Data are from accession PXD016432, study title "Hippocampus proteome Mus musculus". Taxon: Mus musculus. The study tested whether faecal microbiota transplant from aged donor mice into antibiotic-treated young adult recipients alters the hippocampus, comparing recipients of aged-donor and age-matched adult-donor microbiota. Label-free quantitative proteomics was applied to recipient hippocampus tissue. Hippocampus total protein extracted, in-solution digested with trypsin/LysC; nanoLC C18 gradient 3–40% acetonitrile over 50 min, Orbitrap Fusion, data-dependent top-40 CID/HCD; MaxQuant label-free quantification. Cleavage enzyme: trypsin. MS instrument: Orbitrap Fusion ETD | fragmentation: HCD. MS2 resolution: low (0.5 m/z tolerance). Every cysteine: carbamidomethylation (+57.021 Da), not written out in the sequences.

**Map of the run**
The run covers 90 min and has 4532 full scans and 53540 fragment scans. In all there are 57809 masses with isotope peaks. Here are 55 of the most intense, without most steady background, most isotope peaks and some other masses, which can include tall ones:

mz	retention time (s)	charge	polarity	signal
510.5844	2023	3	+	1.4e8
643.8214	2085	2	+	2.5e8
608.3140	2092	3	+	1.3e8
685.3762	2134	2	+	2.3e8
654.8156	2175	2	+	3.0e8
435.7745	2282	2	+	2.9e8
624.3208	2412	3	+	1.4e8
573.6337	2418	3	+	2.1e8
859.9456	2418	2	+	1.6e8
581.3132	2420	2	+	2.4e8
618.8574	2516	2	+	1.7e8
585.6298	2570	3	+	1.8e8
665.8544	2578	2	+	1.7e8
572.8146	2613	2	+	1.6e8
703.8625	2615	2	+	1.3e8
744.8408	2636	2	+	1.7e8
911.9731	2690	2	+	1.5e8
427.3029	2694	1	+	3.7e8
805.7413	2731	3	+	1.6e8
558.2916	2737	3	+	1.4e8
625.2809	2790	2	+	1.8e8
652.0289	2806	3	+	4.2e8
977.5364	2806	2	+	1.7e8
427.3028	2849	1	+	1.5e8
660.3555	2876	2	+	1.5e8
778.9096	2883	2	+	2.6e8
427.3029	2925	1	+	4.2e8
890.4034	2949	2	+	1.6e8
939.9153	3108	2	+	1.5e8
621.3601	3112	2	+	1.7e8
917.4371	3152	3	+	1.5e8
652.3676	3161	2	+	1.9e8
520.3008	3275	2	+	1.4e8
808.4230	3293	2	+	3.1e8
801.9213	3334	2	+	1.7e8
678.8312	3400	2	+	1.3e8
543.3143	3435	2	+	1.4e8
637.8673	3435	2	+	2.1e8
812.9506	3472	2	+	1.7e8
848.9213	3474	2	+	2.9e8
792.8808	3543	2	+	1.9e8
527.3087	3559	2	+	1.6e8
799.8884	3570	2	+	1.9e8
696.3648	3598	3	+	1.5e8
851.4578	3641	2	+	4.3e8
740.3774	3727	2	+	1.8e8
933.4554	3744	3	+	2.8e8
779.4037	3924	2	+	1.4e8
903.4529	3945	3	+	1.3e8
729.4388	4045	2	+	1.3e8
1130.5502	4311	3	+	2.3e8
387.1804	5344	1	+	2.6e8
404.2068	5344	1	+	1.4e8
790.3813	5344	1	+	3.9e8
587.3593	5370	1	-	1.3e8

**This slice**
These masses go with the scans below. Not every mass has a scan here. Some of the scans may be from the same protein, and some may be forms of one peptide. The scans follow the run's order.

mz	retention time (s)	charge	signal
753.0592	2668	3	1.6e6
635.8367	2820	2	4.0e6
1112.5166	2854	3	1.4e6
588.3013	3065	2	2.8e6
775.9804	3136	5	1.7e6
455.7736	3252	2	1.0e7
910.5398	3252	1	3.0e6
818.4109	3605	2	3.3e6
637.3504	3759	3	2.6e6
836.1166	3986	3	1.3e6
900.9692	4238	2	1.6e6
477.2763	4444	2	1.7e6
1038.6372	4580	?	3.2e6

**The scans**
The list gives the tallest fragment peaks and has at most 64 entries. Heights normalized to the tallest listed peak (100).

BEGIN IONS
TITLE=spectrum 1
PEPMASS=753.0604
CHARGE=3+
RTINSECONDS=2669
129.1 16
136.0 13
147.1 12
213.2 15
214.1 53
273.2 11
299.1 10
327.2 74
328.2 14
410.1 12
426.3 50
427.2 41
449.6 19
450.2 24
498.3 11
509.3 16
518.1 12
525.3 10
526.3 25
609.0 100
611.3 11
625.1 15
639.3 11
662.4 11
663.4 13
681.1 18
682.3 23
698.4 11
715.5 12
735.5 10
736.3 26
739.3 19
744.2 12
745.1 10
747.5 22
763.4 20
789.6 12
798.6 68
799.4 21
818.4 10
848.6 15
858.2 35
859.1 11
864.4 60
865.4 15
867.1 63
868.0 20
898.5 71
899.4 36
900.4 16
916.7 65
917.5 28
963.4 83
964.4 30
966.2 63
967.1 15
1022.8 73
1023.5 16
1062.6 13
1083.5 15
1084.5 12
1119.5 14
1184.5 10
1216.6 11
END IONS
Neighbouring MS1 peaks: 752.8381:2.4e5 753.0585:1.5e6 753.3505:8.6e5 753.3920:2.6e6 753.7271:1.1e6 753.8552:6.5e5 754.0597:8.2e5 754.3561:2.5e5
Annotated peaks: y1 +K at 147.1 | y4 +QYA at 509.3 | y7 +PYE at 898.5 | y9 +GQ at 1083.5 | y10 +T at 1184.5 | y14++ at 798.6 | y15++ +H at 867.1 | y16++ +V at 916.7 | y17++ +V at 966.2 | y18++ +L at 1022.8 | y18+++ at 682.3 | b2 +[Carbamyl]-AV at 214.1 | b3 +L at 327.2 | b4 +V at 426.3 | b5 +V at 525.3 | b6 +H at 662.4 | y1-H2O at 129.1 | a3 at 299.1 | imm Y at 136.0 | y7 13C at 899.4 | y9 13C at 1084.5
Plausible peptides:
* [Carbamyl]-AVLVVHPDKATGQPYEQYAK, 85%

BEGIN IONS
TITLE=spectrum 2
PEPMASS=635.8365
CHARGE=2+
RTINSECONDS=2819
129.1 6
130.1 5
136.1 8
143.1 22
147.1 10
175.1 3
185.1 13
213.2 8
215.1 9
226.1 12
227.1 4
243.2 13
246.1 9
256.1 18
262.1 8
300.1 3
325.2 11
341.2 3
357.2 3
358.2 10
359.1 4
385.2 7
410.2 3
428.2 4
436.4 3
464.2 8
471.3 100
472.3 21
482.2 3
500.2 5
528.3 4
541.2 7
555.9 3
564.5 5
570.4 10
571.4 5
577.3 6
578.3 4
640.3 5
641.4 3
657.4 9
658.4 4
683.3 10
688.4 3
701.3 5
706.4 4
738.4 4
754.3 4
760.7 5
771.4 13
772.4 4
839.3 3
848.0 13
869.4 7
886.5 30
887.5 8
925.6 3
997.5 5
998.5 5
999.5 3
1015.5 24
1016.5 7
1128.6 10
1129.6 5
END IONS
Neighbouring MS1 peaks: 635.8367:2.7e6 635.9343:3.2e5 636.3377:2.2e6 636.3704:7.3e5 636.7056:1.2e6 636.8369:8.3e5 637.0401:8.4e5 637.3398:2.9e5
Annotated peaks: y1 +K at 147.1 | y2 +V at 246.1 | y4 +PQ at 471.3 | y5 +V at 570.4 | y6 +S at 657.4 | y7 +N at 771.4 | y8 +D at 886.5 | y9 +E at 1015.5 | y10 +L at 1128.6 | b1 +[Carbamyl]-V at 143.1 | b2 +L at 256.1 | b3 +E at 385.2 | b4 +D at 500.2 | b6 +NS at 701.3 | y1-H2O at 129.1 | y7-NH3 at 754.3 | b4-H2O at 482.2 | b6-H2O at 683.3 | y6 13C at 658.4 | y8 13C at 887.5 | y9 13C at 1016.5 | y10 13C at 1129.6
Plausible peptides:
* [Carbamyl]-VLEDNSVPQVK, 85%

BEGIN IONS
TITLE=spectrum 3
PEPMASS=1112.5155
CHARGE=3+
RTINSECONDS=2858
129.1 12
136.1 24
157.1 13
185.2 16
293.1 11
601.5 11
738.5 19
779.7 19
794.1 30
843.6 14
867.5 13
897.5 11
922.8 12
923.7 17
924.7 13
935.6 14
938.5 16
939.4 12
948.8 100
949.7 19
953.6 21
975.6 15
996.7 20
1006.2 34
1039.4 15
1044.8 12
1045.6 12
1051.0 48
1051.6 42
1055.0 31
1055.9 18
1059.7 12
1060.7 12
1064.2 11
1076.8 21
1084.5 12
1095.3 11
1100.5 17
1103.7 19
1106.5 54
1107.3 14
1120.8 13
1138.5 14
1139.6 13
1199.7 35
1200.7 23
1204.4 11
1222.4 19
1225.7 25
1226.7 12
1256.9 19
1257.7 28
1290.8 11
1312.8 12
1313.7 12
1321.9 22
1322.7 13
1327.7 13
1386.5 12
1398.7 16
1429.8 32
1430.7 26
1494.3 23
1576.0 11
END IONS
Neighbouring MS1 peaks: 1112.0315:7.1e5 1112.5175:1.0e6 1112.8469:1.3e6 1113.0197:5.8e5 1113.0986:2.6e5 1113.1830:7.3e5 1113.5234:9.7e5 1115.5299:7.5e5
Annotated peaks: y5 at 601.5 | y6 +H at 738.5 | y7 +E at 867.5 | y8 +A at 938.5 | y9 +L at 1051.6 | y10 +S at 1138.5 | y11 +S at 1225.7 | y14++ +CTA at 779.7 | y15++ +K at 843.6 | y17++ +PI at 948.8 | y18++ +D at 1006.2 | y23++ at 1321.9 | y24++ +E at 1386.5 | y25++ +S at 1429.8 | y25+++ at 953.6 | y26++ +E at 1494.3 | y26+++ at 996.7 | y27++ +Y at 1576.0 | y27+++ at 1051.0 | b2 +AL at 185.2 | y23-H2O++ at 1312.8 | a2 or y1-H2O at 157.1 | p-H2O+++ at 1106.5 | imm Y at 136.1 | y8 13C at 939.4 | y11 13C at 1226.7
Plausible peptides:
* ALYESEENCEVDPIKCTASSLAEHQANLR as its M+1 isotope, 90%
* ALYESEEN[Deamidated]CEVDPIKCTASSLAEHQANLR, 10%
The 1 Da shift has two readings: isotope or deamidation.

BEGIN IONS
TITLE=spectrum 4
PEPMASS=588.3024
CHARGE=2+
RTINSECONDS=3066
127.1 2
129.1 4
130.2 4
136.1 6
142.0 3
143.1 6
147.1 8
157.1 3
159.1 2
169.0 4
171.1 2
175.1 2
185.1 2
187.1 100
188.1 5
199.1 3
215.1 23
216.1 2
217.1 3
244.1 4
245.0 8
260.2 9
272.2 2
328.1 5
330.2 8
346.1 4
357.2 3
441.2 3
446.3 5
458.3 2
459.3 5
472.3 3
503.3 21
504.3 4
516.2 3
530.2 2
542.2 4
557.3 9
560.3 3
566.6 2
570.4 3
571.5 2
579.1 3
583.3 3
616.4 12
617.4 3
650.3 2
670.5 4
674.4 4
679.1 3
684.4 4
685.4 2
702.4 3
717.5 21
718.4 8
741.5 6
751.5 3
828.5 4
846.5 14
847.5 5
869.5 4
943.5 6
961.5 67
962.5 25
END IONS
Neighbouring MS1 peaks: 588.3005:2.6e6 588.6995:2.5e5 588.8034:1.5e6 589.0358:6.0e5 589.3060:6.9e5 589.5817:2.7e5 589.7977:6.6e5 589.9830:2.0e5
Annotated peaks: y1 +K at 147.1 | y2 +I at 260.2 | y3 +W at 446.3 | y4 +G at 503.3 | y5 +I at 616.4 | y6 +T at 717.5 | y7 +E at 846.5 | y8 +D at 961.5 | b2 +DV at 215.1 | b3 +D at 330.2 | b4 +E at 459.3 | b5 +T at 560.3 | y1-H2O at 129.1 | y7-H2O at 828.5 | y8-H2O at 943.5 | b4-H2O at 441.2 | b5-H2O at 542.2 | a2 at 187.1 | a7 at 702.4 | imm W at 159.1 | y4 13C at 504.3 | y5 13C at 617.4 | y6 13C at 718.4 | y7 13C at 847.5 | y8 13C at 962.5
Plausible peptides:
* DVDETIGWIK, 99%

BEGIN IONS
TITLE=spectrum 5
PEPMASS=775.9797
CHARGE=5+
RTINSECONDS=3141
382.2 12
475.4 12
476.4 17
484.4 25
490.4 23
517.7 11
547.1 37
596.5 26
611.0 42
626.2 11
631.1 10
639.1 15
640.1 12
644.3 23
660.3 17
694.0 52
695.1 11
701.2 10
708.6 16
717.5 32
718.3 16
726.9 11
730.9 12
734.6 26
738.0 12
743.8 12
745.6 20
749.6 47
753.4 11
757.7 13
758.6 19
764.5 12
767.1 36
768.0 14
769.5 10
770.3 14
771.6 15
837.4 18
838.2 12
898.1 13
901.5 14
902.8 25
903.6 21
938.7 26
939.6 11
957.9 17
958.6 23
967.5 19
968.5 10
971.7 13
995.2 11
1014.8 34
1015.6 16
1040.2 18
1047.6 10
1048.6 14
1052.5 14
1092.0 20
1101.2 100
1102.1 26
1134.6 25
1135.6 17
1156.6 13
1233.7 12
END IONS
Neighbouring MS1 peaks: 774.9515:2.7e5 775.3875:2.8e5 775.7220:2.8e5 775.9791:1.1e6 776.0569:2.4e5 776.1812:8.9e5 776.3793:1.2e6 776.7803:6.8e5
Annotated peaks: y6 at 626.2 | y9 +PGG at 837.4 | y19++ at 995.2 | y21++ +PD at 1101.2 | b10++ at 476.4 | b13++ +TPA at 611.0 | b15++ +VN at 717.5 | b11 or y20++ at 1052.5 | y9 13C at 838.2
Plausible peptides:
* SPSPTVHASSTPAVNIQPDIAGGWDWHTKPGGFGMGSK as its M+1 isotope, 90%

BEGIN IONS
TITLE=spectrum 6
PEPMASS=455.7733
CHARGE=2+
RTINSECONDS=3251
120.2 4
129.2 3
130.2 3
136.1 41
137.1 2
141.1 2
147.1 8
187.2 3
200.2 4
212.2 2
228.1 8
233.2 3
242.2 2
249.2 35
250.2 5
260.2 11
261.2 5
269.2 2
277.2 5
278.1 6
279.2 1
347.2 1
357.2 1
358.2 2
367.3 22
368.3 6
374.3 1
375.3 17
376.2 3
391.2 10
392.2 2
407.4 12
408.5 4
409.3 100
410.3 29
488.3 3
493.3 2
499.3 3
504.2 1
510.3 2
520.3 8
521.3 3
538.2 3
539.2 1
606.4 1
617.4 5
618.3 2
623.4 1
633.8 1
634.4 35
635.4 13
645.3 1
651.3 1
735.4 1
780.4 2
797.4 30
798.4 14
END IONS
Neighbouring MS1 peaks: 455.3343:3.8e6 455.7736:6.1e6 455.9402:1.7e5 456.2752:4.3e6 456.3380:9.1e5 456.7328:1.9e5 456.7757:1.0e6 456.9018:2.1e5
Annotated peaks: y1 +K at 147.1 | y2 +L at 260.2 | y3 +F at 407.4 | y4 +L at 520.3 | y5 +N at 634.4 | y6 +Y at 797.4 | b2 +LY at 277.2 | b3 +N at 391.2 | y5-NH3 at 617.4 | a2 at 249.2 | imm F at 120.2 | imm Y at 136.1 | b3 13C at 392.2 | y3 13C at 408.5 | y4 13C at 521.3 | y5-NH3 13C at 618.3 | y5 13C at 635.4 | y6 13C at 798.4
Plausible peptides:
* LYNLFLK, 99%

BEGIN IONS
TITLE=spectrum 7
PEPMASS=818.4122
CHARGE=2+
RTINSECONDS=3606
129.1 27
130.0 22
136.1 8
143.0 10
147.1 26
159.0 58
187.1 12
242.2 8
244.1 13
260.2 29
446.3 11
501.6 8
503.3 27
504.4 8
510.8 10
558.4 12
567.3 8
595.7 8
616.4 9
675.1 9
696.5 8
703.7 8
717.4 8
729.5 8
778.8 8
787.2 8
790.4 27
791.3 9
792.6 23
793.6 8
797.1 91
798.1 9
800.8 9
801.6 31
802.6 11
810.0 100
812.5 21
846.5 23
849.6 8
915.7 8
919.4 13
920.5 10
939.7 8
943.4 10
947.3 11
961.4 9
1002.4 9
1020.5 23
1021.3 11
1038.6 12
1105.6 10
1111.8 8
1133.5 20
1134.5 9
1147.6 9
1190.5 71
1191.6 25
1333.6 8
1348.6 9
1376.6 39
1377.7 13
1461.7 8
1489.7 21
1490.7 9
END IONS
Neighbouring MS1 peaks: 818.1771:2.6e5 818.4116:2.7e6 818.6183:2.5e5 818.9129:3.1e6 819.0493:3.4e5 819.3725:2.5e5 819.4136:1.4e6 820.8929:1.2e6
Relative to scan 4, this peptide measures about 460.22 Da heavier. Recurring here: that scan's y1, y2, y3, y4, y5, y6, y7 and y8. Shifted by that mass: scan 4's b3 to 790.4 (b6 here), b4 to 919.4 (b7 here), b5 to 1020.5 (b8 here).
Annotated peaks: y1 +K at 147.1 | y2 +I at 260.2 | y3 +W at 446.3 | y4 +G at 503.3 | y5 +I at 616.4 | y6 +T at 717.4 | y7 +E at 846.5 | y8 +D at 961.4 | b6 at 790.4 | b7 +E at 919.4 | b8 +T at 1020.5 | b8++ at 510.8 | b9 +I at 1133.5 | b9++ at 567.3 | b10 +G at 1190.5 | b10++ at 595.7 | b11 +W at 1376.6 | b12 +I at 1489.7 | y1-H2O at 129.1 | y2-H2O at 242.2 | b8-H2O at 1002.4 | a9 at 1105.6 | a11 at 1348.6 | a12 at 1461.7 | b4-H2O or b9-H2O++ at 558.4 | imm W at 159.0 | y4 13C at 504.4 | b6 13C at 791.3 | b8 13C at 1021.3 | b9 13C at 1134.5 | b10 13C at 1191.6 | b11 13C at 1377.7 | b12 13C at 1490.7
Plausible peptides:
* [Carbamyl]-FNRDVDETIGWIK, 70%

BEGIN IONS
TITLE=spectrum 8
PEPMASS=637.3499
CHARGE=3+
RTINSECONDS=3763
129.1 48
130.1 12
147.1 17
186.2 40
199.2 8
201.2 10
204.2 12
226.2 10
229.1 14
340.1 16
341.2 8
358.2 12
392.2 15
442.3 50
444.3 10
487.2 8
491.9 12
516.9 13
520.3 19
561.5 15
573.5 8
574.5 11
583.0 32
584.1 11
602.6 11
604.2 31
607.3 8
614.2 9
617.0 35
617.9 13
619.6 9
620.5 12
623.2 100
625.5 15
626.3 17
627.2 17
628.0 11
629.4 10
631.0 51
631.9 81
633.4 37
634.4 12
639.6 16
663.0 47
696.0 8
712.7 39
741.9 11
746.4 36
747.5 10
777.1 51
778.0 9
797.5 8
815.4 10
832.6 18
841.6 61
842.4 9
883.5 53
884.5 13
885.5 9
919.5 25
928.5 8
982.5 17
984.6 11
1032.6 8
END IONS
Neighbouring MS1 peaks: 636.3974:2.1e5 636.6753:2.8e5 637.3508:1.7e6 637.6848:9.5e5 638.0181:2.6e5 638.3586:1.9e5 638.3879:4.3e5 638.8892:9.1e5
Annotated peaks: y1 +K at 147.1 | y2 +G at 204.2 | y4 +ST at 392.2 | y5 +Q at 520.3 | y6 +L at 633.4 | y7 +I at 746.4 | y8 +H at 883.5 | y9 +V at 982.5 | y9++ at 491.9 | y12++ +SAL at 627.2 | y13++ +A at 663.0 | y14++ +V at 712.7 | y15++ +E at 777.1 | y16++ +E at 841.6 | y16+++ at 561.5 | y17+++ +K at 604.2 | b2 +[Carbamyl]-GK at 229.1 | b3 +E at 358.2 | b4 +E at 487.2 | b8 at 815.4 | b9 +L at 928.5 | b11++ +VH at 583.0 | b12++ +I at 639.6 | b13++ +L at 696.0 | y1-H2O at 129.1 | y2-H2O at 186.2 | y16-H2O++ at 832.6 | b3-H2O at 340.1 | a2 at 201.2 | a6 at 629.4 | y13+++ or y8++ at 442.3 | y6 13C at 634.4 | y7 13C at 747.5 | y8 13C at 884.5
Plausible peptides:
* [Carbamyl]-GKEEVASALVHILQSTGK, 45%
* GK[Carbamyl]EEVASALVHILQSTGK, 35%
The fragments leave the site open.

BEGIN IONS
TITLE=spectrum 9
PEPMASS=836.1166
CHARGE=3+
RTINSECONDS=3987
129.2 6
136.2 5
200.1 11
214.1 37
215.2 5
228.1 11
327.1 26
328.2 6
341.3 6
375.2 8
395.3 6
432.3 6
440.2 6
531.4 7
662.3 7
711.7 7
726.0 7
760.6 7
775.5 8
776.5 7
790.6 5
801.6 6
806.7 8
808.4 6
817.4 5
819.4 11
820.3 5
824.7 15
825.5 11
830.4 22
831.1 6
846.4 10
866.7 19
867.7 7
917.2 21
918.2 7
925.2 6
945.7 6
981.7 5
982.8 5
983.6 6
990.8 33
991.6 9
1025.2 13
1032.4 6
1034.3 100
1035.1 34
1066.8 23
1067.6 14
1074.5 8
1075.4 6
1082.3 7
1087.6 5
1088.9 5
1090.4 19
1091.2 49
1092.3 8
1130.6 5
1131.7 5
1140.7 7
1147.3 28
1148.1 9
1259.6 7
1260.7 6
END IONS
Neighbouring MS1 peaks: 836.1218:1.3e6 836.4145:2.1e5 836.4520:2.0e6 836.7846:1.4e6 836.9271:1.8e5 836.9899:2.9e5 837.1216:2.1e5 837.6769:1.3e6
Annotated peaks: y3 +QER at 432.3 | y4 +V at 531.4 | y5 +M at 662.3 | y7 +AL at 846.4 | y9 +EV at 1074.5 | y11 +GK at 1259.6 | y17++ at 917.2 | y18++ +F at 990.8 | y19++ +S at 1034.3 | y20++ +L at 1090.4 | y21++ +L at 1147.3 | b2 +VN at 214.1 | b3 +L at 327.1 | b4 +L at 440.2 | b16++ at 831.1 | y19-H2O++ at 1025.2 | b11-H2O at 1130.6 | b7 or y6 at 775.5 | y16++ or b17++ at 866.7 | p-H2O+++ at 830.4 | y9 13C at 1075.4 | y11 13C at 1260.7
Plausible peptides:
* VNLLSFTGSTQVGKEVALMVQER, 99%

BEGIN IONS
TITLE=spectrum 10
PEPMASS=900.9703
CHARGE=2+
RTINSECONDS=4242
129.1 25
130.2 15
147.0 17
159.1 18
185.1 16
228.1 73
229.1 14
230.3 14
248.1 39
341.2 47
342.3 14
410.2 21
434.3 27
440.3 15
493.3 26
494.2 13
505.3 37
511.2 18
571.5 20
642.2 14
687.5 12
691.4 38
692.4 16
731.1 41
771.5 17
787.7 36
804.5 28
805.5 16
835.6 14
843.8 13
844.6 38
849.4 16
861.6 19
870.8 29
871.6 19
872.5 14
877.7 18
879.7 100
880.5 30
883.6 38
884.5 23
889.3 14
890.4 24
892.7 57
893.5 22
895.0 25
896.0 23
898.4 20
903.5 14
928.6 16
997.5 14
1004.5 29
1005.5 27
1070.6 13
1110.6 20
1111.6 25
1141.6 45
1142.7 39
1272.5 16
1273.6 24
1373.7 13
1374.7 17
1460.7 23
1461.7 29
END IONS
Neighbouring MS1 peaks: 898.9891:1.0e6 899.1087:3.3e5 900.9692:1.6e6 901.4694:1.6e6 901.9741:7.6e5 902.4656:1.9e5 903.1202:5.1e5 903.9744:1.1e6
Annotated peaks: y1 +K at 147.0 | y2 +T at 248.1 | y4 +GE at 434.3 | y5 +A at 505.3 | y6 +W at 691.4 | y7 +L at 804.5 | y8 +V at 903.5 | y9 +T at 1004.5 | y10 +H at 1141.6 | y10++ at 571.5 | y11 +M at 1272.5 | y12 +T at 1373.7 | y12++ at 687.5 | y13 +S at 1460.7 | y13++ at 731.1 | y14++ +L at 787.7 | b2 +[Carbamyl]-AL at 228.1 | b3 +L at 341.2 | b8 at 898.4 | b9 +V at 997.5 | b10 +L at 1110.6 | y1-H2O at 129.1 | b4-H2O at 410.2 | b5-H2O at 511.2 | imm W at 159.1 | y6 13C at 692.4 | y7 13C at 805.5 | y10 13C at 1142.7
Plausible peptides:
* [Carbamyl]-ALLSTMHTVLWAGETK, 85%

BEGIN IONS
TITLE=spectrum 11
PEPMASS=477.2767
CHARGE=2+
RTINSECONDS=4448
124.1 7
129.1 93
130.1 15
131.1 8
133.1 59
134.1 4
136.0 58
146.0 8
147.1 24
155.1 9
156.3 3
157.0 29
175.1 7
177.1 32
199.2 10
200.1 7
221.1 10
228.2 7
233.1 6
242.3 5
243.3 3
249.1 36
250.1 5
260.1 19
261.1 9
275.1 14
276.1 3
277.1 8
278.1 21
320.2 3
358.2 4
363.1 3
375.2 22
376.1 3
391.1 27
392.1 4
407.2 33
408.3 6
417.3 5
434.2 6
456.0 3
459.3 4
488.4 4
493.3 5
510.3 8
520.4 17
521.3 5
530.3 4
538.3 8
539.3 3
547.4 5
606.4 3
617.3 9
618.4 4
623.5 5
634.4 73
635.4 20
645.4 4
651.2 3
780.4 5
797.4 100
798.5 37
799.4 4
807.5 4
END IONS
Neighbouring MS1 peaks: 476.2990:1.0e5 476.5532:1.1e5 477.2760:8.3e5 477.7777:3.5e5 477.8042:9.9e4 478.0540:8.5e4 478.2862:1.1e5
Against scan 6, this peptide measures about 43.01 Da heavier. Shared peaks include scan 6's y1, y2, y3, y4, y5 and y6. Shifted by that mass: that scan's b2 to 320.2, b3 to 434.2.
Annotated peaks: y1 +K at 147.1 | y2 +L at 260.1 | y3 +F at 407.2 | y4 +L at 520.4 | y5 +N at 634.4 | y6 +Y at 797.4 | b1 +[Carbamyl]-L at 157.0 | b2 +Y at 320.2 | b3 +N at 434.2 | b4 +L at 547.4 | b6 +FL at 807.5 | y2-H2O at 242.3 | y5-NH3 at 617.3 | y6-NH3 at 780.4 | b3-NH3 at 417.3 | b4-NH3 at 530.3 | a1 at 129.1 | imm Y at 136.0 | y3 13C at 408.3 | y4 13C at 521.3 | y5-NH3 13C at 618.4 | y5 13C at 635.4 | y6 13C at 798.5
Plausible peptides:
* [Carbamyl]-LYNLFLK, 85%

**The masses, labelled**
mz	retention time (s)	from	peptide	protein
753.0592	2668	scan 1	[Carbamyl]-AVLVVHPDKATGQPYEQYAK	Dnajc6 (or a close relative)
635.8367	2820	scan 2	[Carbamyl]-VLEDNSVPQVK	Pdhb
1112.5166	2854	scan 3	ALYESEENCEVDPIKCTASSLAEHQANLR as its M+1 isotope	Syngap1
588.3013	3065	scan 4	DVDETIGWIK	Sptan1
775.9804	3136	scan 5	SPSPTVHASSTPAVNIQPDIAGGWDWHTKPGGFGMGSK as its M+1 isotope	Dnajc6
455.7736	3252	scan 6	LYNLFLK	Sucla2
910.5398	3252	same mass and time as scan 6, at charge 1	LYNLFLK	Sucla2
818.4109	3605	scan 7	[Carbamyl]-FNRDVDETIGWIK (uncertain)	Sptan1, if the peptide is right
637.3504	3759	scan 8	[Carbamyl]-GKEEVASALVHILQSTGK (only a guess)	Syngap1, if the peptide is right
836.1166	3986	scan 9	VNLLSFTGSTQVGKEVALMVQER	Aldh7a1
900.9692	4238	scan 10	[Carbamyl]-ALLSTMHTVLWAGETK	Dnajc6
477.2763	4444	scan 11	[Carbamyl]-LYNLFLK	Sucla2
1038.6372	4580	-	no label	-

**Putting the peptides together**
- Scans 1, 5 and 10: 3 peptides of Auxilin (Dnajc6, Q80TZ3). These scans cover residues 641-678, 860-875 and 897-916 of its 938 residues. 1 of the peptides could also come from a close relative.